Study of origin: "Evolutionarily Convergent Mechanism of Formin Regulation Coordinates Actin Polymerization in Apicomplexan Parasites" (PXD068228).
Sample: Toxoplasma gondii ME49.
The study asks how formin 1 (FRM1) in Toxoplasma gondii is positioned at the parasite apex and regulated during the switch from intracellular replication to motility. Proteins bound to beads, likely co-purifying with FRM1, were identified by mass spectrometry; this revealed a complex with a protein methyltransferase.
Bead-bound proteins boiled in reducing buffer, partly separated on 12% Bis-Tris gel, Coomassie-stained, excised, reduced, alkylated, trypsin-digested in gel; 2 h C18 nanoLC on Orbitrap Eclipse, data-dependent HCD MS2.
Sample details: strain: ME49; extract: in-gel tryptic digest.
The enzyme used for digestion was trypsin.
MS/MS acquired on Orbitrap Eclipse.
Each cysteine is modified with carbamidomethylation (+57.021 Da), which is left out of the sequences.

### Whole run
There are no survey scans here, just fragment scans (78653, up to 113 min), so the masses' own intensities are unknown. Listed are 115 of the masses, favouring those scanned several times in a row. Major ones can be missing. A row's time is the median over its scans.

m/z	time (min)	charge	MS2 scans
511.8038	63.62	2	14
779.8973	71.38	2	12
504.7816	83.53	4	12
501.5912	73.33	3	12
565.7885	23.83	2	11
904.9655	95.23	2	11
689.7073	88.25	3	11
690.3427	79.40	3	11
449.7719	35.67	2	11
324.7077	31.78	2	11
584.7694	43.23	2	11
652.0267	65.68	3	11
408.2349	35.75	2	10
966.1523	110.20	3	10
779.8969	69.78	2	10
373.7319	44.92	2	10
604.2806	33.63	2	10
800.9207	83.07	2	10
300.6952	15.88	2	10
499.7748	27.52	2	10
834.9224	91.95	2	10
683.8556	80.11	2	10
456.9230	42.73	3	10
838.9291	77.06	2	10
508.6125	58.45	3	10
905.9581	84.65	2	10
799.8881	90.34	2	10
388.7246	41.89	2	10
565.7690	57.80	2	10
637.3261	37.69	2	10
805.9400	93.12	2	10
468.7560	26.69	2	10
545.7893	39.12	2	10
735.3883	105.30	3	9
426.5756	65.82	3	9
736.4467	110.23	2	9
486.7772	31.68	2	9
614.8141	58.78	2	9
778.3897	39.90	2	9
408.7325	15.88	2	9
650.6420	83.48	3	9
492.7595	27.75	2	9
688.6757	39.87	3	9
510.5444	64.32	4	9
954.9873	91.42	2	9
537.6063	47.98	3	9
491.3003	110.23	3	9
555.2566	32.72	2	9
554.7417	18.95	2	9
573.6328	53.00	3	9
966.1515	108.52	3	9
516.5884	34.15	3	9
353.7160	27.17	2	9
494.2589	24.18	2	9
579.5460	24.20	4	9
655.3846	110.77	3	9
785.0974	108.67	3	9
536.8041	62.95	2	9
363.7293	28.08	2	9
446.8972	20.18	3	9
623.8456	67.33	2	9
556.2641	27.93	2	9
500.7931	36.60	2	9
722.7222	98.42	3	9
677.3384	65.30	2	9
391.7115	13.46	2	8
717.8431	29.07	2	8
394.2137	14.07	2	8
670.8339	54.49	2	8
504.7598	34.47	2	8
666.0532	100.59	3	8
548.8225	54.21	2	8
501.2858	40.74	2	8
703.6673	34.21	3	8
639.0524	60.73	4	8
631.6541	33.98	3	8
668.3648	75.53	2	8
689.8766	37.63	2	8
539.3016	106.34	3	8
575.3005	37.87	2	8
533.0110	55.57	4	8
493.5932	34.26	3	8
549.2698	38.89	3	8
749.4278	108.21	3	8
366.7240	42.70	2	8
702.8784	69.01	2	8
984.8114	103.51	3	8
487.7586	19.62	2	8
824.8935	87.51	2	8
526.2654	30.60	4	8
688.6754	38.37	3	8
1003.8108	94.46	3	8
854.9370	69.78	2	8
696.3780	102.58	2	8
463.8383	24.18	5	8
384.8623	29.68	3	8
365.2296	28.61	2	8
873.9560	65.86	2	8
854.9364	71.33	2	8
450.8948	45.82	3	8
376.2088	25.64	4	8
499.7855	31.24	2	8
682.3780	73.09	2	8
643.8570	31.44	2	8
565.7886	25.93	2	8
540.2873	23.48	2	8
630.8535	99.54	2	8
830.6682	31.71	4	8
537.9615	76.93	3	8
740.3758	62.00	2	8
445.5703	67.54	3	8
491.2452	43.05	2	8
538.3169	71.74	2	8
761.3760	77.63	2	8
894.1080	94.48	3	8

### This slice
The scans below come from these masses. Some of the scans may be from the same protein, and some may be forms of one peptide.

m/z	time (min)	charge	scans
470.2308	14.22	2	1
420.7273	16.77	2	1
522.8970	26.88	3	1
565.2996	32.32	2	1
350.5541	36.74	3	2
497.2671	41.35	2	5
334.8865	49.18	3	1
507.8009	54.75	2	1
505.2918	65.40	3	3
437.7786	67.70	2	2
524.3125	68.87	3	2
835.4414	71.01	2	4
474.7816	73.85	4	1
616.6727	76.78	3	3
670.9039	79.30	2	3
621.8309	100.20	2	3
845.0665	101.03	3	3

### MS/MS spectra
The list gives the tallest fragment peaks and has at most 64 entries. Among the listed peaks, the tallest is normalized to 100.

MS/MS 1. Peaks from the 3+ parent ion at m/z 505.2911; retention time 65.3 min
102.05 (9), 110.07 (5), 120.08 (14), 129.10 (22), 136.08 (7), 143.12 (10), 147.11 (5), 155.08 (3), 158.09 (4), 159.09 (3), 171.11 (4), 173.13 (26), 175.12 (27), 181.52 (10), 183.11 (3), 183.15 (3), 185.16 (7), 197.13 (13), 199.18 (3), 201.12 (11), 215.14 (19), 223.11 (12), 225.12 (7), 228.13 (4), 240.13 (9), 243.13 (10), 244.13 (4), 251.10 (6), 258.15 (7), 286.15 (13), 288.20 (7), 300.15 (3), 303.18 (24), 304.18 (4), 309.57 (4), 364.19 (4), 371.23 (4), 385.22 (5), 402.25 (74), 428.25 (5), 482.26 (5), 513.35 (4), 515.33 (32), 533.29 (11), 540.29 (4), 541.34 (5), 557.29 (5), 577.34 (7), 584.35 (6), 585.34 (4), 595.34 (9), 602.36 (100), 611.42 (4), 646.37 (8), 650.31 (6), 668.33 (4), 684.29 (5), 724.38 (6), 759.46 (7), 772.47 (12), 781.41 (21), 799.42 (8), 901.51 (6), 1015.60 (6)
Candidate peptides:
1) ELEKLEGISLVQR, probability 0.99
Protein: Bacterial alpha-2-macroglobulin MG10 domain-containing protein (TGME49_288000, S8EWM8)
Peak assignments:
| m/z | ion |
|---|---|
| 102.05 | a1 |
| 143.12 | int GI-CO |
| 158.09 | y1-NH3 |
| 171.11 | int GI |
| 173.13 | int IS-CO |
| 175.12 | y1 |
| 183.11 | int IS-H2O |
| 201.12 | int IS |
| 215.14 | a2 |
| 225.12 | b2-H2O |
| 228.13 | int VQ |
| 240.13 | int EK-H2O |
| 243.13 | b2 |
| 258.15 | int EK |
| 286.15 | y2-NH3 |
| 300.15 | int LEG |
| 303.18 | y2 |
| 371.23 | int LEK |
| 385.22 | y3-NH3 |
| 402.25 | y3 |
| 428.25 | int KLEG |
| 482.26 | b4-H2O |
| 515.33 | y4 |
| 584.35 | y5-H2O |
| 585.34 | y5-NH3 |
| 595.34 | b5-H2O |
| 602.36 | y5 |
| 724.38 | b6-H2O |
| 772.47 | y7 |
| 781.41 | b7-H2O |
| 799.42 | b7 |
| 901.51 | y8 |
Probably mixed in: SYLIGAVMR (2+), giving b2 251.10, b3 364.19, y5 533.29, y6 646.37, y7 759.46

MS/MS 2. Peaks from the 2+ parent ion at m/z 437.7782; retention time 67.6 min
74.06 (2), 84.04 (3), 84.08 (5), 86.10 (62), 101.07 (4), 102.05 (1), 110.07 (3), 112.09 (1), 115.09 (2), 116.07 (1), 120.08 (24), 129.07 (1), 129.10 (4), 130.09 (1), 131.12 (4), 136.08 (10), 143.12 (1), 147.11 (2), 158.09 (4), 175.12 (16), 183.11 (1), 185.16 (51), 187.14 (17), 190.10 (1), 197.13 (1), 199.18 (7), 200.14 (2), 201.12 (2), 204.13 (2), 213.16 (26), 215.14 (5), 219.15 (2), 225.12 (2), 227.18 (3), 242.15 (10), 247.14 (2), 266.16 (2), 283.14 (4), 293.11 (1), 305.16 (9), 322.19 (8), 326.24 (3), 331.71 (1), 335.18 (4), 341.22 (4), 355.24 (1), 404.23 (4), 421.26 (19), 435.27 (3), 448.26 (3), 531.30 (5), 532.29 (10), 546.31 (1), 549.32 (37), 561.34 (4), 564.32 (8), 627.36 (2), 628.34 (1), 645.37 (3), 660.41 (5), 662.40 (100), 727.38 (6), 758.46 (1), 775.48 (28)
Candidate peptides:
1) VLLQVFR, probability 0.99
Protein: Bacterial alpha-2-macroglobulin MG10 domain-containing protein (TGME49_288000, S8EWM8)
Peak assignments:
| m/z | ion |
|---|---|
| 84.04 | imm(Q-NH3) |
| 86.10 | imm(L/I) |
| 101.07 | imm(Q) |
| 112.09 | imm(R-NH3) |
| 120.08 | imm(F) |
| 158.09 | y1-NH3 |
| 175.12 | y1 |
| 185.16 | a2 |
| 199.18 | int LL-CO |
| 213.16 | b2 |
| 219.15 | int VF-CO |
| 227.18 | int LL |
| 242.15 | int LQ |
| 247.14 | int VF |
| 305.16 | y2-NH3 |
| 322.19 | y2 |
| 326.24 | b3 |
| 331.71 | y5++ |
| 341.22 | int LQV |
| 355.24 | int LLQ |
| 404.23 | y3-NH3 |
| 421.26 | y3 |
| 531.30 | y4-H2O |
| 532.29 | y4-NH3 |
| 549.32 | y4 |
| 645.37 | y5-NH3 |
| 662.40 | y5 |
| 758.46 | y6-NH3 |
| 775.48 | y6 |

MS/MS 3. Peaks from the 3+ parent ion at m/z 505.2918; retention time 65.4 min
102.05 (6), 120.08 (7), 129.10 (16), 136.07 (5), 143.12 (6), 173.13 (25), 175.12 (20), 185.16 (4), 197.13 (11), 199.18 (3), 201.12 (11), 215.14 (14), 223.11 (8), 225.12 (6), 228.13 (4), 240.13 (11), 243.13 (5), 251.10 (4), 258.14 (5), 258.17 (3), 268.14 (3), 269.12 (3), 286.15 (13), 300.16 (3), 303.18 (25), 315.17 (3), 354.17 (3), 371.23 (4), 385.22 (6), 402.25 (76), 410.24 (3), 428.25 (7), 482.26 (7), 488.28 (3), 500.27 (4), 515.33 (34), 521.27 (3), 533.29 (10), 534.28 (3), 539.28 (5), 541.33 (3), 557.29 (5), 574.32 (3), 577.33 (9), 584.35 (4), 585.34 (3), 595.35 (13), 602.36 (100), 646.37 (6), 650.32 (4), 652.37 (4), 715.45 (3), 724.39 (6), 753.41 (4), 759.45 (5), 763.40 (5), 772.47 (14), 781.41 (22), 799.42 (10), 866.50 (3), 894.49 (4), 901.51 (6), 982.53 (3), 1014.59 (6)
Same precursor as scan 1 and at about the same time. The peaks in common include that scan's b7, y1, y2, y3, y4, y5, y7 and y8.
Candidate peptides:
1) ELEKLEGISLVQR, probability 0.99
Protein: Bacterial alpha-2-macroglobulin MG10 domain-containing protein (TGME49_288000, S8EWM8)
Peak assignments:
| m/z | ion |
|---|---|
| 102.05 | a1 |
| 173.13 | int IS-CO |
| 175.12 | y1 |
| 201.12 | int IS |
| 215.14 | a2 |
| 225.12 | b2-H2O |
| 228.13 | int VQ |
| 240.13 | int EK-H2O |
| 243.13 | b2 |
| 258.14 | int EK |
| 258.17 | y4++ |
| 286.15 | y2-NH3 |
| 300.16 | int LEG |
| 303.18 | y2 |
| 354.17 | b3-H2O |
| 371.23 | int LEK |
| 385.22 | y3-NH3 |
| 402.25 | y3 |
| 428.25 | int KLEG |
| 482.26 | b4-H2O |
| 500.27 | b4 |
| 515.33 | y4 |
| 584.35 | y5-H2O |
| 585.34 | y5-NH3 |
| 595.35 | b5-H2O |
| 602.36 | y5 |
| 715.45 | y6 |
| 724.39 | b6-H2O |
| 772.47 | y7 |
| 781.41 | b7-H2O |
| 799.42 | b7 |
| 894.49 | b8-H2O |
| 901.51 | y8 |
| 1014.59 | y9 |

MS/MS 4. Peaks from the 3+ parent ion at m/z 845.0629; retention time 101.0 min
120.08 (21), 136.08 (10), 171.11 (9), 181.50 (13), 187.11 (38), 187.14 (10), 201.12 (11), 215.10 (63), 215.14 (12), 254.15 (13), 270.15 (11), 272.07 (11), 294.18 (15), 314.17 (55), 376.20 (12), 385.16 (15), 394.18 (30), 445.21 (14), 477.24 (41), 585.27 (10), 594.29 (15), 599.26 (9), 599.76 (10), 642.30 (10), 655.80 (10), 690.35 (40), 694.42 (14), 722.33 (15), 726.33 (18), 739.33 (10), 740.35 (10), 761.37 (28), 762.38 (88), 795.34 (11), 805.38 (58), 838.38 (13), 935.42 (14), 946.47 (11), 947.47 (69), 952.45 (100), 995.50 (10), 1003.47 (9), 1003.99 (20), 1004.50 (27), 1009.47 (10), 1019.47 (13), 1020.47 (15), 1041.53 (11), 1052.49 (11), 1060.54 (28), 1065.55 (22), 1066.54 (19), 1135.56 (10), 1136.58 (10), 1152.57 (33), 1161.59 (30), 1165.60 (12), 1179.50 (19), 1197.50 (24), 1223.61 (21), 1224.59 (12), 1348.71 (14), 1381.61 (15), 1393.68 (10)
Candidate peptides:
1) ECLLSHPEACLASLFDNVTSNR, probability 0.99
Protein: Bacterial alpha-2-macroglobulin MG10 domain-containing protein (TGME49_288000, S8EWM8)
Peak assignments:
| m/z | ion |
|---|---|
| 120.08 | imm(F) |
| 272.07 | b2-H2O |
| 376.20 | y3 |
| 385.16 | b3-H2O |
| 477.24 | y4 |
| 585.27 | b5-H2O |
| 599.26 | b10++ |
| 599.76 | b10++ 13C |
| 655.80 | b11++ |
| 690.35 | y6 |
| 722.33 | b6-H2O |
| 740.35 | b6 |
| 805.38 | y7 |
| 935.42 | y8-NH3 |
| 952.45 | y8 |
| 1009.47 | y18++ |
| 1019.47 | b9-H2O |
| 1020.47 | b18-NH3++ |
| 1065.55 | y9 |
| 1152.57 | y10 |
| 1179.50 | b10-H2O |
| 1197.50 | b10 |
| 1223.61 | y11 |
| 1381.61 | b12 |

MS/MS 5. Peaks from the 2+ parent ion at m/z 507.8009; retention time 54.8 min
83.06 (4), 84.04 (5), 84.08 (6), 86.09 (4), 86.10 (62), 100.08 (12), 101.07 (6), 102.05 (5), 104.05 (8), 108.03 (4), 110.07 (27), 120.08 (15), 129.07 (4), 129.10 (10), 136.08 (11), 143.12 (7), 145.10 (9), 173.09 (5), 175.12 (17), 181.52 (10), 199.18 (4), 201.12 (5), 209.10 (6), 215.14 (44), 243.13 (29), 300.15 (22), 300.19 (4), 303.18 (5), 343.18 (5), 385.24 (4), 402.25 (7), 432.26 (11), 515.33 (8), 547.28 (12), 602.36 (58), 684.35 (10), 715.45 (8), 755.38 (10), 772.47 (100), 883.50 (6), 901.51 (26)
Against scan 1, the neutral mass is about 499.26 Da lighter. The peaks in common include that scan's y1, y2, y3, y4, y5, y7 and y8. Shifted by that mass: that scan's b7 to 300.15 (b3 here).
Candidate peptides:
1) LEGISLVQR, probability 0.99
Protein: Bacterial alpha-2-macroglobulin MG10 domain-containing protein (TGME49_288000, S8EWM8)
Peak assignments:
| m/z | ion |
|---|---|
| 84.04 | imm(E-H2O) |
| 86.10 | imm(L/I) |
| 101.07 | imm(Q) |
| 102.05 | imm(E) |
| 175.12 | y1 |
| 201.12 | int IS |
| 215.14 | a2 |
| 243.13 | b2 |
| 300.15 | b3 |
| 300.19 | int SLV |
| 303.18 | y2 |
| 402.25 | y3 |
| 515.33 | y4 |
| 602.36 | y5 |
| 715.45 | y6 |
| 772.47 | y7 |
| 883.50 | y8-H2O |
| 901.51 | y8 |

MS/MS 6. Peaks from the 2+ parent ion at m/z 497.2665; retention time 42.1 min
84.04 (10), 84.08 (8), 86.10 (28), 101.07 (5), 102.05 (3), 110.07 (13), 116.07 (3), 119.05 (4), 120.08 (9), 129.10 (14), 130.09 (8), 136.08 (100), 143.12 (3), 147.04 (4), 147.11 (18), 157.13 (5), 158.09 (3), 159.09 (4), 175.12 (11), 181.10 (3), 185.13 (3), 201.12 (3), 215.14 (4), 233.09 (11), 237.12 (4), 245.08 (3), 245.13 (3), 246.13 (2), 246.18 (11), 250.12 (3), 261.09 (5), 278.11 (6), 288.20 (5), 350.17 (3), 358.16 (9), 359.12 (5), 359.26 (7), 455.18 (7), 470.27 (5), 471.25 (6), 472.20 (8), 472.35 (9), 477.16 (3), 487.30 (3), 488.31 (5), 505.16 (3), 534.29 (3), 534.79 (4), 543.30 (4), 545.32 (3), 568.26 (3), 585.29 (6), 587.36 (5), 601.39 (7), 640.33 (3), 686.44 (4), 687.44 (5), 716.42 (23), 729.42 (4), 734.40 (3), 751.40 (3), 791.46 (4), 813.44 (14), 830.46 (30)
Candidate peptides:
1) YNDELLVK, probability 0.99
Protein: Bacterial alpha-2-macroglobulin MG10 domain-containing protein (TGME49_288000, S8EWM8)
Peak assignments:
| m/z | ion |
|---|---|
| 84.04 | imm(E-H2O) |
| 84.08 | imm(K-NH3) |
| 86.10 | imm(L/I) |
| 102.05 | imm(E) |
| 129.10 | y1-H2O |
| 130.09 | y1-NH3 |
| 136.08 | imm(Y) |
| 147.11 | y1 |
| 245.08 | int DE |
| 246.18 | y2 |
| 250.12 | a2 |
| 261.09 | b2-NH3 |
| 278.11 | b2 |
| 358.16 | int DEL |
| 359.12 | int NDE |
| 359.26 | y3 |
| 471.25 | int DELL |
| 472.20 | int NDEL |
| 472.35 | y4 |
| 505.16 | b4-NH3 |
| 601.39 | y5 |
| 716.42 | y6 |
| 813.44 | y7-NH3 |
| 830.46 | y7 |

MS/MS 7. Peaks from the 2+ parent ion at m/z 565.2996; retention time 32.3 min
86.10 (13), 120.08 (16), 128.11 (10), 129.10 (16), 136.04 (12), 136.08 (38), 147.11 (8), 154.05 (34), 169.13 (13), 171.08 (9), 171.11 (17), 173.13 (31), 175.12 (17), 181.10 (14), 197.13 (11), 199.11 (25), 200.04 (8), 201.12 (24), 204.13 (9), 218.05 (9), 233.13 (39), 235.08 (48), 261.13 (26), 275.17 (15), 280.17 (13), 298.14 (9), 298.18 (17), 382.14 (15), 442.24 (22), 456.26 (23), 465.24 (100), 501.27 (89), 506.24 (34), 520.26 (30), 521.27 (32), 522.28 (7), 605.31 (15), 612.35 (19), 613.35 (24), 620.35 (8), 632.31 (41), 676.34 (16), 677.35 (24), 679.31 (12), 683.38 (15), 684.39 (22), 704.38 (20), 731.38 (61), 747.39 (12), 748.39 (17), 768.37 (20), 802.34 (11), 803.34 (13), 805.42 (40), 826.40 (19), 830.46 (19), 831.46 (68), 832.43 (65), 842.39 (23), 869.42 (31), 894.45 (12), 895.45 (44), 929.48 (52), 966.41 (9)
Candidate peptides:
1) VTPTVMPEAGK, probability 0.99
Protein: Bacterial alpha-2-macroglobulin MG10 domain-containing protein (TGME49_288000, S8EWM8)
Peak assignments:
| m/z | ion |
|---|---|
| 129.10 | y1-H2O |
| 147.11 | y1 |
| 173.13 | a2 |
| 201.12 | b2 |
| 204.13 | y2 |
| 275.17 | y3 |
| 280.17 | b3-H2O |
| 298.14 | int PEA |
| 298.18 | b3 |
| 465.24 | y9++ |
| 501.27 | y5 |
| 632.31 | y6 |
| 731.38 | y7 |
| 832.43 | y8 |
| 929.48 | y9 |

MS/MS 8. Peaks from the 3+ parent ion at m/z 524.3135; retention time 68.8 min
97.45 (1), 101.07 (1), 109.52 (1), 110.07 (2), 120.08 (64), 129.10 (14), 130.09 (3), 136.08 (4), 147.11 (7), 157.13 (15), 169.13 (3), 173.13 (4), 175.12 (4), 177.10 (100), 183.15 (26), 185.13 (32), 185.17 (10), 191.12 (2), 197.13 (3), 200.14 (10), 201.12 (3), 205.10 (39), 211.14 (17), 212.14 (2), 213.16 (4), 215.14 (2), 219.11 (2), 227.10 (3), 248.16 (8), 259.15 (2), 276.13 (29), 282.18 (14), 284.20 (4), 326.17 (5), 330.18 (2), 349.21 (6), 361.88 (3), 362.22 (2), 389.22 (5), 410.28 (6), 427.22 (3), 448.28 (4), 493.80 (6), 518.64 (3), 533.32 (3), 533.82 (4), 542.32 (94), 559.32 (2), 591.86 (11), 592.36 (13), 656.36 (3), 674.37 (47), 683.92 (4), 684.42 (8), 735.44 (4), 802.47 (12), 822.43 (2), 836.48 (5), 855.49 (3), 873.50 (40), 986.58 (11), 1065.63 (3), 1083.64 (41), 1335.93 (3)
Candidate peptides:
1) GFALVPIAKPEVTTK, probability 0.99
Protein: Bacterial alpha-2-macroglobulin MG10 domain-containing protein (TGME49_288000, S8EWM8)
Peak assignments:
| m/z | ion |
|---|---|
| 120.08 | imm(F) |
| 129.10 | y1-H2O |
| 130.09 | y1-NH3 |
| 147.11 | y1 |
| 157.13 | int AL-CO |
| 169.13 | int VP-CO |
| 173.13 | int VT-CO |
| 177.10 | a2 |
| 183.15 | int PI-CO |
| 185.13 | int AL |
| 185.17 | int LV-CO |
| 191.12 | int FA-CO |
| 197.13 | int VP |
| 200.14 | int AK |
| 201.12 | int VT |
| 205.10 | b2 |
| 211.14 | int PI |
| 213.16 | int LV |
| 219.11 | int FA |
| 227.10 | int PE |
| 248.16 | y2 |
| 276.13 | b3 |
| 282.18 | int PIA |
| 284.20 | int ALV |
| 326.17 | int PEV |
| 349.21 | y3 |
| 389.22 | b4 |
| 410.28 | int PIAK |
| 427.22 | int PEVT |
| 448.28 | y4 |
| 493.80 | y9++ |
| 518.64 | precursor-NH3+++ |
| 533.32 | y10-H2O++ |
| 533.82 | y10-H2O++ 13C |
| 542.32 | y10++ |
| 591.86 | y11++ |
| 592.36 | y11++ 13C |
| 656.36 | y6-H2O |
| 674.37 | y6 |
| 683.92 | y13++ |
| 802.47 | y7 |
| 855.49 | y8-H2O |
| 873.50 | y8 |
| 986.58 | y9 |
| 1065.63 | y10-H2O |
| 1083.64 | y10 |

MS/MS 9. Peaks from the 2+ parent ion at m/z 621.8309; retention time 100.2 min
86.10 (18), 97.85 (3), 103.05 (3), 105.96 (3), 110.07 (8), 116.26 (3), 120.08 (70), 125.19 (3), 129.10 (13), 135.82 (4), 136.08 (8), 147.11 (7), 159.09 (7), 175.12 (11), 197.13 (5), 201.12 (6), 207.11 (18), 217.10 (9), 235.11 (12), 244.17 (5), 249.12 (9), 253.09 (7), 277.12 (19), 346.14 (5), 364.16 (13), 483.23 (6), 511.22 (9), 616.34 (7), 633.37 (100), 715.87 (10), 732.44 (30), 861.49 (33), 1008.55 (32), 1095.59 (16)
Candidate peptides:
1) FSFEVPTFLR, probability 0.99
Protein: Bacterial alpha-2-macroglobulin MG10 domain-containing protein (TGME49_288000, S8EWM8)
Peak assignments:
| m/z | ion |
|---|---|
| 86.10 | imm(L/I) |
| 120.08 | imm(F) |
| 175.12 | y1 |
| 197.13 | int VP |
| 207.11 | a2 |
| 217.10 | b2-H2O |
| 235.11 | b2 |
| 249.12 | int TF |
| 277.12 | int FE |
| 483.23 | a4 |
| 511.22 | b4 |
| 633.37 | y5 |
| 732.44 | y6 |
| 861.49 | y7 |
| 1008.55 | y8 |
| 1095.59 | y9 |

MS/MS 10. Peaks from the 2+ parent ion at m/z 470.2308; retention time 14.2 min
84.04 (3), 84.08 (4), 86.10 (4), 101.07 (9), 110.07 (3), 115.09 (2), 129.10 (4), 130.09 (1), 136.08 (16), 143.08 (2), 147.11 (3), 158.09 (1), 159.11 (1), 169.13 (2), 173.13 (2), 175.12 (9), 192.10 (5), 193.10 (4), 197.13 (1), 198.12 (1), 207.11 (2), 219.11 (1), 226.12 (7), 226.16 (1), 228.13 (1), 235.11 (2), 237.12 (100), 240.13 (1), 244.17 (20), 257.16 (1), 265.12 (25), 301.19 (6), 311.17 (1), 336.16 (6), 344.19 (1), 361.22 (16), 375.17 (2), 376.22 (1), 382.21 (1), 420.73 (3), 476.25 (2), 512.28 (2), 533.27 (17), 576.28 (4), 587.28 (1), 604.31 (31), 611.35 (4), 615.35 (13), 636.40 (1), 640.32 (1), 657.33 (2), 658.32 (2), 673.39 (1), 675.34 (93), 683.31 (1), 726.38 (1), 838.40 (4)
Candidate peptides:
1) TYAAGDSVR, probability 0.99
Protein: Bacterial alpha-2-macroglobulin MG10 domain-containing protein (TGME49_288000, S8EWM8)
Peak assignments:
| m/z | ion |
|---|---|
| 115.09 | int AA-CO |
| 136.08 | imm(Y) |
| 143.08 | int AA |
| 158.09 | y1-NH3 |
| 175.12 | y1 |
| 207.11 | int YA-CO |
| 235.11 | int YA |
| 237.12 | a2 |
| 257.16 | y2-NH3 |
| 265.12 | b2 |
| 336.16 | b3 |
| 344.19 | y3-NH3 |
| 361.22 | y3 |
| 476.25 | y4 |
| 533.27 | y5 |
| 587.28 | y6-NH3 |
| 604.31 | y6 |
| 657.33 | y7-H2O |
| 658.32 | y7-NH3 |
| 675.34 | y7 |
| 838.40 | y8 |

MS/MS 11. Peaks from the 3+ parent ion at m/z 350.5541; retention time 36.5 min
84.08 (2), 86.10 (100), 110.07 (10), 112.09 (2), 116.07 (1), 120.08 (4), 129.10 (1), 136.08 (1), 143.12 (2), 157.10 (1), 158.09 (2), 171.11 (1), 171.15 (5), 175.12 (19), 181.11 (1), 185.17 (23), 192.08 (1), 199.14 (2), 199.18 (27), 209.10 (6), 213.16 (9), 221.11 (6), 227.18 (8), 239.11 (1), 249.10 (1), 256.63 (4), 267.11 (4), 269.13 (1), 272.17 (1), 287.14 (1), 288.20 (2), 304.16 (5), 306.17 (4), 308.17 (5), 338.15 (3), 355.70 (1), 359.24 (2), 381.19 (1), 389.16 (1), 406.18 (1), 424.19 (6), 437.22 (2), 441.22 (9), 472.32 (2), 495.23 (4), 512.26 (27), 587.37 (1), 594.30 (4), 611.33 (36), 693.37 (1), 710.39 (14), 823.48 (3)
Candidate peptides:
1) LILVVAHER, probability 0.99
Protein: Bacterial alpha-2-macroglobulin MG10 domain-containing protein (TGME49_288000, S8EWM8)
Peak assignments:
| m/z | ion |
|---|---|
| 86.10 | imm(L/I) |
| 110.07 | imm(H) |
| 112.09 | imm(R-NH3) |
| 143.12 | int VA-CO |
| 158.09 | y1-NH3 |
| 171.11 | int VA |
| 171.15 | int VV-CO |
| 175.12 | y1 |
| 181.11 | int AH-CO |
| 185.17 | int LV-CO |
| 199.14 | int VV |
| 199.18 | a2 |
| 209.10 | int AH |
| 213.16 | int LV |
| 221.11 | y3++ |
| 227.18 | b2 |
| 239.11 | int HE-CO |
| 249.10 | int HE-H2O |
| 256.63 | y4++ |
| 267.11 | int HE |
| 287.14 | y2-NH3 |
| 304.16 | y2 |
| 306.17 | y5++ |
| 308.17 | int VAH |
| 338.15 | int AHE |
| 355.70 | y6++ |
| 424.19 | y3-NH3 |
| 437.22 | int VAHE |
| 441.22 | y3 |
| 495.23 | y4-NH3 |
| 512.26 | y4 |
| 594.30 | y5-NH3 |
| 611.33 | y5 |
| 693.37 | y6-NH3 |
| 710.39 | y6 |
| 823.48 | y7 |

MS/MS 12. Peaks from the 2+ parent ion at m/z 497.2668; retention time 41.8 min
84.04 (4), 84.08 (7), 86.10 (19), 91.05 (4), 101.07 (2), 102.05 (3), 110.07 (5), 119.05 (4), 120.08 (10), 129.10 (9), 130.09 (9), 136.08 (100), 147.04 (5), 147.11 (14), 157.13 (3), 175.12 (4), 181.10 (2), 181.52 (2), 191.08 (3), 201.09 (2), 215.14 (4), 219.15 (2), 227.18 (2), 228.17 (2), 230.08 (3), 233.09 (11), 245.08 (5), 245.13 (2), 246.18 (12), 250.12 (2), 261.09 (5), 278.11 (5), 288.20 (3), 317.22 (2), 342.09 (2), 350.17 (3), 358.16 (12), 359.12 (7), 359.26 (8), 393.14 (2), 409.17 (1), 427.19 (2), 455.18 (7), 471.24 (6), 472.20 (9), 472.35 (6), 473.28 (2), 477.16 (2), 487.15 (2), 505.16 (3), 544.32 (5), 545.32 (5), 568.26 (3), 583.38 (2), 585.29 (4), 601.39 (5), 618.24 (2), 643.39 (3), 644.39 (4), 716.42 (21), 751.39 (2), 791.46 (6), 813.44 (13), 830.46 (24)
The same precursor as scan 6 and at about the same time. The peaks in common include scan 6's b2, y1, y2, y3, y4, y5, y6 and y7.
Candidate peptides:
1) YNDELLVK, probability 0.99
Protein: Bacterial alpha-2-macroglobulin MG10 domain-containing protein (TGME49_288000, S8EWM8)
Peak assignments:
| m/z | ion |
|---|---|
| 84.04 | imm(E-H2O) |
| 84.08 | imm(K-NH3) |
| 86.10 | imm(L/I) |
| 102.05 | imm(E) |
| 129.10 | y1-H2O |
| 130.09 | y1-NH3 |
| 136.08 | imm(Y) |
| 147.11 | y1 |
| 227.18 | int LL |
| 228.17 | y2-H2O |
| 230.08 | int ND |
| 245.08 | int DE |
| 246.18 | y2 |
| 250.12 | a2 |
| 261.09 | b2-NH3 |
| 278.11 | b2 |
| 358.16 | int DEL |
| 359.12 | int NDE |
| 359.26 | y3 |
| 393.14 | b3 |
| 471.24 | int DELL |
| 472.20 | int NDEL |
| 472.35 | y4 |
| 505.16 | b4-NH3 |
| 583.38 | y5-H2O |
| 601.39 | y5 |
| 618.24 | b5-NH3 |
| 716.42 | y6 |
| 813.44 | y7-NH3 |
| 830.46 | y7 |

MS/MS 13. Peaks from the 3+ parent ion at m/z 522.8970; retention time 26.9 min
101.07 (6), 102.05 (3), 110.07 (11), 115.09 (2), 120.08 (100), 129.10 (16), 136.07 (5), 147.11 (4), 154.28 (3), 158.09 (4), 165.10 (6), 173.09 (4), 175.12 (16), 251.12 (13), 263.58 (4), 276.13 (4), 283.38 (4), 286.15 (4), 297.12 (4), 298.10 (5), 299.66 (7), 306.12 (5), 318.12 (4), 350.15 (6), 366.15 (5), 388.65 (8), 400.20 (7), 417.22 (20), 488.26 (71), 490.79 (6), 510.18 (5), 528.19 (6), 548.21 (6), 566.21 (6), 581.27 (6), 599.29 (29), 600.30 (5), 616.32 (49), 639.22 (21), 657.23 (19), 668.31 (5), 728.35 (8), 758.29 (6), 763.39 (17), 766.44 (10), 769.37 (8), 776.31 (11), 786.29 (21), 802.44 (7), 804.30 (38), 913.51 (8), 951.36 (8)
Candidate peptides:
1) ETHCEFFQANQR, probability 0.99
Protein: Bacterial alpha-2-macroglobulin MG10 domain-containing protein (TGME49_288000, S8EWM8)
Peak assignments:
| m/z | ion |
|---|---|
| 101.07 | imm(Q) |
| 102.05 | a1 |
| 110.07 | imm(H) |
| 120.08 | imm(F) |
| 158.09 | y1-NH3 |
| 175.12 | y1 |
| 286.15 | y2-NH3 |
| 298.10 | int HC |
| 350.15 | b3-H2O |
| 400.20 | y3-NH3 |
| 417.22 | y3 |
| 488.26 | y4 |
| 510.18 | b4-H2O |
| 528.19 | b4 |
| 599.29 | y5-NH3 |
| 616.32 | y5 |
| 639.22 | b5-H2O |
| 657.23 | b5 |
| 763.39 | y6 |
| 776.31 | a6 |
| 786.29 | b6-H2O |
| 804.30 | b6 |
| 951.36 | b7 |

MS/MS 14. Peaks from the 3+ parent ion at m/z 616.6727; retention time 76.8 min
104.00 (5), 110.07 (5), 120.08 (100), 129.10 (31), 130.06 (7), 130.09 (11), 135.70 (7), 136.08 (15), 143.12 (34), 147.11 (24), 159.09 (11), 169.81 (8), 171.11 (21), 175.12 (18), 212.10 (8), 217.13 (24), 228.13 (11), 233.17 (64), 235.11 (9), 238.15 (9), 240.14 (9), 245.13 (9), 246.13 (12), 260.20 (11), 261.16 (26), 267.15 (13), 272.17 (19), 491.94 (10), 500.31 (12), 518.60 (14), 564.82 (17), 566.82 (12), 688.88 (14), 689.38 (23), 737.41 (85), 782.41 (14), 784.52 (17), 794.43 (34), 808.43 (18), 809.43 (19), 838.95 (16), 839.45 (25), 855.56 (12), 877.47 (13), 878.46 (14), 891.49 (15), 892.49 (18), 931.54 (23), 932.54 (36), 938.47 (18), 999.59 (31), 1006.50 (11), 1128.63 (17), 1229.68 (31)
Candidate peptides:
1) FLNPFTEGSAIRPVTAK, probability 0.99
Protein: Bacterial alpha-2-macroglobulin MG10 domain-containing protein (TGME49_288000, S8EWM8)
Peak assignments:
| m/z | ion |
|---|---|
| 120.08 | imm(F) |
| 129.10 | y1-H2O |
| 130.09 | y1-NH3 |
| 147.11 | y1 |
| 212.10 | int NP |
| 217.13 | int PF-CO |
| 228.13 | int LN |
| 233.17 | a2 |
| 245.13 | int PF |
| 261.16 | b2 |
| 491.94 | y14+++ |
| 500.31 | y10++ |
| 564.82 | y11++ |
| 688.88 | y13++ |
| 689.38 | y13++ 13C |
| 737.41 | y14++ |
| 794.43 | y15++ |
| 999.59 | y10 |
| 1128.63 | y11 |
| 1229.68 | y12 |

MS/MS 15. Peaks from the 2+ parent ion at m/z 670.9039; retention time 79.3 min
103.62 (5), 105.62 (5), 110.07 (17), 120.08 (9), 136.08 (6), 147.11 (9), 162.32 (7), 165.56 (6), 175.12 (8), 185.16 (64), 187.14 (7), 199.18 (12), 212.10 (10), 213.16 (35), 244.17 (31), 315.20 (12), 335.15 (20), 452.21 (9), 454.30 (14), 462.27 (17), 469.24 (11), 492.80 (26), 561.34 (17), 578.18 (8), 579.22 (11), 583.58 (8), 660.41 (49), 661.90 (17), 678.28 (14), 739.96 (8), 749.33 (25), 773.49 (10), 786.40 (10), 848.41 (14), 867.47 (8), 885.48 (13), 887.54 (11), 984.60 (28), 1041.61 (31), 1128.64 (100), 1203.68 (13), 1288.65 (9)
Candidate peptides:
1) VLSGPNIVVFAPK, probability 0.99
Protein: Bacterial alpha-2-macroglobulin MG10 domain-containing protein (TGME49_288000, S8EWM8)
Peak assignments:
| m/z | ion |
|---|---|
| 120.08 | imm(F) |
| 147.11 | y1 |
| 185.16 | a2 |
| 212.10 | int PN |
| 213.16 | b2 |
| 244.17 | y2 |
| 315.20 | y3 |
| 462.27 | y4 |
| 492.80 | y9++ |
| 561.34 | y5 |
| 660.41 | y6 |
| 661.90 | precursor-H2O++ |
| 773.49 | y7 |
| 887.54 | y8 |
| 984.60 | y9 |
| 1041.61 | y10 |
| 1128.64 | y11 |

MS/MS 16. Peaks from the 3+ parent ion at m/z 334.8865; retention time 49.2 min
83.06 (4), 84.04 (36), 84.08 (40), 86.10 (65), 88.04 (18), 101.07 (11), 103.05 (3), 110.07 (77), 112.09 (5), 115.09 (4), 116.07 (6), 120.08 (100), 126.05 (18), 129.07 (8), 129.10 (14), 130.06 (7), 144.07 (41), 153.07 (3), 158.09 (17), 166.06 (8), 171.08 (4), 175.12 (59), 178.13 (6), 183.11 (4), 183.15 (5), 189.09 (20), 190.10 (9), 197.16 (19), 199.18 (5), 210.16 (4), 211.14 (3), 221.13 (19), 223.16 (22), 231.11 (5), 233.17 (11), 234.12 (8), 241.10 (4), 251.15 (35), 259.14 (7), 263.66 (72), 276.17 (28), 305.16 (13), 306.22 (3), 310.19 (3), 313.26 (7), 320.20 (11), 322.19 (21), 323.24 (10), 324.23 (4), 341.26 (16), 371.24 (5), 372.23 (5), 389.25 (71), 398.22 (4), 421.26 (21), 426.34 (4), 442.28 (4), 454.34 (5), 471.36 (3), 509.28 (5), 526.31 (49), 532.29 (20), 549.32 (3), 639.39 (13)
Compared with scan 2, the neutral mass is about 128.10 Da heavier. Recurring here: scan 2's y1, y2, y3 and y4. Moved by the same mass: that scan's b2 to 341.26 (b3 here), b3 to 454.34 (b4 here).
Candidate peptides:
1) KVLLQVFR, probability 0.99
Protein: Bacterial alpha-2-macroglobulin MG10 domain-containing protein (TGME49_288000, S8EWM8)
Peak assignments:
| m/z | ion |
|---|---|
| 84.04 | imm(Q-NH3) |
| 84.08 | imm(K-NH3) |
| 86.10 | imm(L/I) |
| 101.07 | imm(Q) |
| 112.09 | imm(R-NH3) |
| 120.08 | imm(F) |
| 158.09 | y1-NH3 |
| 175.12 | y1 |
| 210.16 | b2-H2O |
| 211.14 | b2-NH3 |
| 305.16 | y2-NH3 |
| 313.26 | a3 |
| 322.19 | y2 |
| 323.24 | b3-H2O |
| 324.23 | b3-NH3 |
| 341.26 | b3 |
| 421.26 | y3 |
| 426.34 | a4 |
| 454.34 | b4 |
| 532.29 | y4-NH3 |
| 549.32 | y4 |

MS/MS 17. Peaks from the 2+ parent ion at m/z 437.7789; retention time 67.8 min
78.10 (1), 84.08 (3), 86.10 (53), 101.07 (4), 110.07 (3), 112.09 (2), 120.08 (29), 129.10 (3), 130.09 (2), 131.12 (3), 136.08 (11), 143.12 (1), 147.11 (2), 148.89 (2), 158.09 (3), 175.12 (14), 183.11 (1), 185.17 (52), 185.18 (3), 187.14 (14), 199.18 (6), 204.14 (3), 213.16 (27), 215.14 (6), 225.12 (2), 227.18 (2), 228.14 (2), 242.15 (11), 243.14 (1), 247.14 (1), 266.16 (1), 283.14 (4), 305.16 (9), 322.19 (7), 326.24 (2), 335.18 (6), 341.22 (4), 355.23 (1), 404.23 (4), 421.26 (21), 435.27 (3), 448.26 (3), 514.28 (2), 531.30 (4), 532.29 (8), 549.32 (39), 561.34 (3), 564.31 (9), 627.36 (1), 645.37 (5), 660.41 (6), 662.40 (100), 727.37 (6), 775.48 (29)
Same precursor as scan 2 and at about the same time. The peaks in common include scan 2's b2, b3, y1, y2, y3, y4, y5 and y6.
Candidate peptides:
1) VLLQVFR, probability 0.99
Protein: Bacterial alpha-2-macroglobulin MG10 domain-containing protein (TGME49_288000, S8EWM8)
Peak assignments:
| m/z | ion |
|---|---|
| 86.10 | imm(L/I) |
| 101.07 | imm(Q) |
| 112.09 | imm(R-NH3) |
| 120.08 | imm(F) |
| 158.09 | y1-NH3 |
| 175.12 | y1 |
| 185.17 | a2 |
| 199.18 | int LL-CO |
| 213.16 | b2 |
| 227.18 | int LL |
| 228.14 | int QV |
| 242.15 | int LQ |
| 247.14 | int VF |
| 305.16 | y2-NH3 |
| 322.19 | y2 |
| 326.24 | b3 |
| 341.22 | int LQV |
| 355.23 | int LLQ |
| 404.23 | y3-NH3 |
| 421.26 | y3 |
| 531.30 | y4-H2O |
| 532.29 | y4-NH3 |
| 549.32 | y4 |
| 645.37 | y5-NH3 |
| 662.40 | y5 |
| 775.48 | y6 |

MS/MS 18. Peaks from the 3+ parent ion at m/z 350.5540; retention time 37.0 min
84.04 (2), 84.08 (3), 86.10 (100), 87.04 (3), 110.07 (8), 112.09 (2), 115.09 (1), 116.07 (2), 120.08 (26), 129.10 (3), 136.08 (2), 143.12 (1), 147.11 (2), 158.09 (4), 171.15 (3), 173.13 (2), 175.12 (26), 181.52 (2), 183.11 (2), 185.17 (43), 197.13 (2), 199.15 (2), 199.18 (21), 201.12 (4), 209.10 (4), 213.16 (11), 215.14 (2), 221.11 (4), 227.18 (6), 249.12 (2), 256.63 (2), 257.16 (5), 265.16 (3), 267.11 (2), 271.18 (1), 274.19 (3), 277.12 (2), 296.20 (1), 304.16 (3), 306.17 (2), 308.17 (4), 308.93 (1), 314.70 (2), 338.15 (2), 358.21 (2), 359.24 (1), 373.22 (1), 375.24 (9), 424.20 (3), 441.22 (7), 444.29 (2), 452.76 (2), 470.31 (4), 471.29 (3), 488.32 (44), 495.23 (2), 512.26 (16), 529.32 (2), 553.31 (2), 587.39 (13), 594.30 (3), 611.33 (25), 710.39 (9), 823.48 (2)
The same precursor as scan 11 and at about the same time. The peaks in common include scan 11's y3, y3++, y4, y4++, y5, y5++, y6 and y7.
Candidate peptides:
1) LILVVAHER, probability 0.99
Protein: Bacterial alpha-2-macroglobulin MG10 domain-containing protein (TGME49_288000, S8EWM8)
Peak assignments:
| m/z | ion |
|---|---|
| 84.04 | imm(E-H2O) |
| 86.10 | imm(L/I) |
| 110.07 | imm(H) |
| 112.09 | imm(R-NH3) |
| 158.09 | y1-NH3 |
| 171.15 | int VV-CO |
| 175.12 | y1 |
| 185.17 | int LV-CO |
| 199.15 | int VV |
| 199.18 | a2 |
| 209.10 | int AH |
| 213.16 | int LV |
| 221.11 | y3++ |
| 227.18 | b2 |
| 256.63 | y4++ |
| 267.11 | int HE |
| 304.16 | y2 |
| 306.17 | y5++ |
| 308.17 | int VAH |
| 338.15 | int AHE |
| 424.20 | y3-NH3 |
| 441.22 | y3 |
| 495.23 | y4-NH3 |
| 512.26 | y4 |
| 594.30 | y5-NH3 |
| 611.33 | y5 |
| 710.39 | y6 |
| 823.48 | y7 |

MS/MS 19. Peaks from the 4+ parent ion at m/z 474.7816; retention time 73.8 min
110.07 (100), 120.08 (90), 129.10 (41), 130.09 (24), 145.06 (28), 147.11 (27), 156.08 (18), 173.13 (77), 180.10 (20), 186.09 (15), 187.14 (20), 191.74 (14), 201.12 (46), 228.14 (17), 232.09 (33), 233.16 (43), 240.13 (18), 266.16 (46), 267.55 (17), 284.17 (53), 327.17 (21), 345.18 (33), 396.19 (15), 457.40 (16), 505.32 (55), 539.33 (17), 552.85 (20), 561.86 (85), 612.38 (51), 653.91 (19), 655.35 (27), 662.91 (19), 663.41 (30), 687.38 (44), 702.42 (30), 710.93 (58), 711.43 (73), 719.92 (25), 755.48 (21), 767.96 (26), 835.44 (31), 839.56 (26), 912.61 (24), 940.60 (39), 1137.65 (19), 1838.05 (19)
Candidate peptides:
1) LSGSLNTTIVRPLLFHK, probability 0.99
Protein: Bacterial alpha-2-macroglobulin MG10 domain-containing protein (TGME49_288000, S8EWM8)
Peak assignments:
| m/z | ion |
|---|---|
| 110.07 | imm(H) |
| 120.08 | imm(F) |
| 129.10 | y1-H2O |
| 130.09 | y1-NH3 |
| 145.06 | int SG |
| 147.11 | y1 |
| 173.13 | a2 |
| 201.12 | b2 |
| 228.14 | int LN |
| 232.09 | int SGS |
| 240.13 | b3-H2O |
| 266.16 | y2-H2O |
| 284.17 | y2 |
| 327.17 | b4-H2O |
| 345.18 | b4 |
| 505.32 | y8++ |
| 561.86 | y9++ |
| 612.38 | y10++ |
| 653.91 | y11-H2O++ |
| 655.35 | b7-H2O |
| 662.91 | y11++ |
| 663.41 | y11++ 13C |
| 710.93 | y12-H2O++ |
| 711.43 | y12-NH3++ |
| 719.92 | y12++ |
| 767.96 | y13-NH3++ |

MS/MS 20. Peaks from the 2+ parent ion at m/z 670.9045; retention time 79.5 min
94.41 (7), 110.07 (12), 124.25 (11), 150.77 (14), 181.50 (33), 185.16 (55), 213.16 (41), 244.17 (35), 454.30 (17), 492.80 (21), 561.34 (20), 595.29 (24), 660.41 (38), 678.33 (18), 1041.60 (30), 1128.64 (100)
Same precursor as scan 15 and at about the same time. Shared peaks include scan 15's b2, y2, y5, y6, y9++, y10 and y11.
Candidate peptides:
1) VLSGPNIVVFAPK, probability 0.90
Protein: Bacterial alpha-2-macroglobulin MG10 domain-containing protein (TGME49_288000, S8EWM8)
Peak assignments:
| m/z | ion |
|---|---|
| 185.16 | a2 |
| 213.16 | b2 |
| 244.17 | y2 |
| 492.80 | y9++ |
| 561.34 | y5 |
| 660.41 | y6 |
| 1041.60 | y10 |
| 1128.64 | y11 |

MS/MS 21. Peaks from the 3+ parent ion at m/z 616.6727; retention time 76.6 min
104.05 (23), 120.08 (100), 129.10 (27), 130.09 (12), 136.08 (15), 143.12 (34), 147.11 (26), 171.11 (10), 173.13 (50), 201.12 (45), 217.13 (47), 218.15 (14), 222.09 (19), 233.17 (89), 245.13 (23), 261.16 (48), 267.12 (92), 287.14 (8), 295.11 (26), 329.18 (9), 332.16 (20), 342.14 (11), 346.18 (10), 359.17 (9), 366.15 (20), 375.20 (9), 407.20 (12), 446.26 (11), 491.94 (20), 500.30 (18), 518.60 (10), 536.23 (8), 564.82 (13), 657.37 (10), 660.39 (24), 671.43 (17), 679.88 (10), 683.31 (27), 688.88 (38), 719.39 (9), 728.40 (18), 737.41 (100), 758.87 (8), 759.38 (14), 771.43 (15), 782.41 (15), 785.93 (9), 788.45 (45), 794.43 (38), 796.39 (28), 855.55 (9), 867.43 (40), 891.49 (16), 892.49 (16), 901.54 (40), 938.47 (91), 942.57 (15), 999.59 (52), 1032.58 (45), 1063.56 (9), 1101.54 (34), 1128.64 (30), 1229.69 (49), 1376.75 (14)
The same precursor as scan 14 and at about the same time. The peaks in common include that scan's y10++, y11, y11++, y12, y13++, y14++, y14+++ and y15++.
Candidate peptides:
1) FLNPFTEGSAIRPVTAK, probability 0.99
Protein: Bacterial alpha-2-macroglobulin MG10 domain-containing protein (TGME49_288000, S8EWM8)
Peak assignments:
| m/z | ion |
|---|---|
| 120.08 | imm(F) |
| 129.10 | y1-H2O |
| 130.09 | y1-NH3 |
| 147.11 | y1 |
| 201.12 | y2-NH3 |
| 217.13 | int PF-CO |
| 218.15 | y2 |
| 233.17 | a2 |
| 245.13 | int PF |
| 261.16 | b2 |
| 329.18 | int GSAI |
| 346.18 | int PFT |
| 359.17 | int NPF |
| 375.20 | b3 |
| 491.94 | y14+++ |
| 500.30 | y10++ |
| 564.82 | y11++ |
| 671.43 | y6 |
| 679.88 | y13-H2O++ |
| 688.88 | y13++ |
| 728.40 | y14-H2O++ |
| 737.41 | y14++ |
| 794.43 | y15++ |
| 855.55 | y8 |
| 942.57 | y9 |
| 999.59 | y10 |
| 1128.64 | y11 |
| 1229.69 | y12 |
| 1376.75 | y13 |
Probably mixed in: MYAALFEMEK (2+), giving b2 295.11, b3 366.15, y3 407.20, y4 536.23, y5 683.31, y6 796.39, y7 867.43, y8 938.47

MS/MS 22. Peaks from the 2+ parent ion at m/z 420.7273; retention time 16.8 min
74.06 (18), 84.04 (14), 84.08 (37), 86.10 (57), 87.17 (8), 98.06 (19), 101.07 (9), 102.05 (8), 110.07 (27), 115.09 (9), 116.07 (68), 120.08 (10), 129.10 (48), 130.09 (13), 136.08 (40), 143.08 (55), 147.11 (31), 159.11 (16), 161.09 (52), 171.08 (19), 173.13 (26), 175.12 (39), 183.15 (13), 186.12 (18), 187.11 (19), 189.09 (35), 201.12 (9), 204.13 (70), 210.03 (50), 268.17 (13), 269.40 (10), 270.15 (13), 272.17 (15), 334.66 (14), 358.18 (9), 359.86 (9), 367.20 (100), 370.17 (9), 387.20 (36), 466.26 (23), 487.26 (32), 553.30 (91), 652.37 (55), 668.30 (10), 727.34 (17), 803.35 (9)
Candidate peptides:
1) STVSVYGK, probability 0.99
Protein: Bacterial alpha-2-macroglobulin MG10 domain-containing protein (TGME49_288000, S8EWM8)
Peak assignments:
| m/z | ion |
|---|---|
| 74.06 | imm(T) |
| 84.08 | imm(K-NH3) |
| 129.10 | y1-H2O |
| 130.09 | y1-NH3 |
| 136.08 | imm(Y) |
| 147.11 | y1 |
| 161.09 | a2 |
| 171.08 | b2-H2O |
| 173.13 | int TV-CO |
| 186.12 | y2-H2O |
| 187.11 | y2-NH3 |
| 189.09 | b2 |
| 201.12 | int TV |
| 204.13 | y2 |
| 270.15 | b3-H2O |
| 367.20 | y3 |
| 466.26 | y4 |
| 553.30 | y5 |
| 652.37 | y6 |

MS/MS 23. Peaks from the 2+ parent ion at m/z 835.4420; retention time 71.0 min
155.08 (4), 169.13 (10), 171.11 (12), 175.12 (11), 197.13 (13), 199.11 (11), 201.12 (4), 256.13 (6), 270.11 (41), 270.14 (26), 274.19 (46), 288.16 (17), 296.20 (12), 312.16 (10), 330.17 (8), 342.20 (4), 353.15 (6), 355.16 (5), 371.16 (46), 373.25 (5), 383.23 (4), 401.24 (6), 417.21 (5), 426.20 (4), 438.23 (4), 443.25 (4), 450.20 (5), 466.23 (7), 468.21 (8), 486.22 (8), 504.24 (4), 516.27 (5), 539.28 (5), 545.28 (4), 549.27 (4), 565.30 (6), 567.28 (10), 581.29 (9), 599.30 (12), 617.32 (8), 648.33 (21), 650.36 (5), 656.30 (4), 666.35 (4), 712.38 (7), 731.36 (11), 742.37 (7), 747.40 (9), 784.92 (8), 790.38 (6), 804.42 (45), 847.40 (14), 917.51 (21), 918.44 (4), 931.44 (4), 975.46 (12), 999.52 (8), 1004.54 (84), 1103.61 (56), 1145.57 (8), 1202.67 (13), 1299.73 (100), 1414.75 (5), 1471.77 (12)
Candidate peptides:
1) TPGDPVVSLGVGTTDVR, probability 0.99
Protein: Bacterial alpha-2-macroglobulin MG10 domain-containing protein (TGME49_288000, S8EWM8)
Peak assignments:
| m/z | ion |
|---|---|
| 155.08 | int PG |
| 169.13 | int PV-CO |
| 171.11 | a2 |
| 175.12 | y1 |
| 197.13 | int PV |
| 199.11 | b2 |
| 201.12 | int SL |
| 256.13 | b3 |
| 270.11 | int PGD |
| 274.19 | y2 |
| 296.20 | int PVV |
| 312.16 | int DPV |
| 353.15 | b4-H2O |
| 371.16 | b4 |
| 383.23 | int PVVS |
| 450.20 | b5-H2O |
| 466.23 | int PGDPV |
| 468.21 | b5 |
| 539.28 | a6 |
| 549.27 | b6-H2O |
| 565.30 | int PGDPVV |
| 567.28 | b6 |
| 648.33 | y6 |
| 650.36 | y13++ |
| 666.35 | b7 |
| 747.40 | y7 |
| 784.92 | y16++ |
| 804.42 | y8 |
| 917.51 | y9 |
| 1004.54 | y10 |
| 1103.61 | y11 |
| 1202.67 | y12 |
| 1299.73 | y13 |
| 1414.75 | y14 |
| 1471.77 | y15 |

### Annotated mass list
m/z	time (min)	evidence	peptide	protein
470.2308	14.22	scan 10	TYAAGDSVR	Bacterial alpha-2-macroglobulin MG10 domain-containing protein (S8EWM8)
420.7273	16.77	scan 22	STVSVYGK	Bacterial alpha-2-macroglobulin MG10 domain-containing protein (S8EWM8)
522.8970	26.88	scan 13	ETHCEFFQANQR	Bacterial alpha-2-macroglobulin MG10 domain-containing protein (S8EWM8)
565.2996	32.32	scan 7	VTPTVMPEAGK	Bacterial alpha-2-macroglobulin MG10 domain-containing protein (S8EWM8)
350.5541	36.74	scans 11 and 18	LILVVAHER	Bacterial alpha-2-macroglobulin MG10 domain-containing protein (S8EWM8)
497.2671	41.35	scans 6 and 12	YNDELLVK	Bacterial alpha-2-macroglobulin MG10 domain-containing protein (S8EWM8)
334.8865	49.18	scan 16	KVLLQVFR	Bacterial alpha-2-macroglobulin MG10 domain-containing protein (S8EWM8)
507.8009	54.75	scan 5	LEGISLVQR	Bacterial alpha-2-macroglobulin MG10 domain-containing protein (S8EWM8)
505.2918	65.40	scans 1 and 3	ELEKLEGISLVQR	Bacterial alpha-2-macroglobulin MG10 domain-containing protein (S8EWM8)
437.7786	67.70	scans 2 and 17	VLLQVFR	Bacterial alpha-2-macroglobulin MG10 domain-containing protein (S8EWM8)
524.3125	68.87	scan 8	GFALVPIAKPEVTTK	Bacterial alpha-2-macroglobulin MG10 domain-containing protein (S8EWM8)
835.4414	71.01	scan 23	TPGDPVVSLGVGTTDVR	Bacterial alpha-2-macroglobulin MG10 domain-containing protein (S8EWM8)
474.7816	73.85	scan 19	LSGSLNTTIVRPLLFHK	Bacterial alpha-2-macroglobulin MG10 domain-containing protein (S8EWM8)
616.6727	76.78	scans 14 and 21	FLNPFTEGSAIRPVTAK	Bacterial alpha-2-macroglobulin MG10 domain-containing protein (S8EWM8)
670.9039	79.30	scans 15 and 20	VLSGPNIVVFAPK	Bacterial alpha-2-macroglobulin MG10 domain-containing protein (S8EWM8)
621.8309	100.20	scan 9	FSFEVPTFLR	Bacterial alpha-2-macroglobulin MG10 domain-containing protein (S8EWM8)
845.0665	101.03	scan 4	ECLLSHPEACLASLFDNVTSNR	Bacterial alpha-2-macroglobulin MG10 domain-containing protein (S8EWM8)

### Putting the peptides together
- Scans 1, 2, 3, 4, 5, 6, 7, 8, 9, 10, 11, 12, 13, 14, 15, 16, 17, 18, 19, 20, 21, 22 and 23: 17 peptides of Bacterial alpha-2-macroglobulin MG10 domain-containing protein (TGME49_288000, S8EWM8). These scans cover residues 788-809, 842-858, 895-905, 925-973, 1206-1218, 1235-1242, 1262-1271, 1412-1419, 1463-1475, 1507-1518, 1535-1543 and 1546-1562 of its 2983 residues.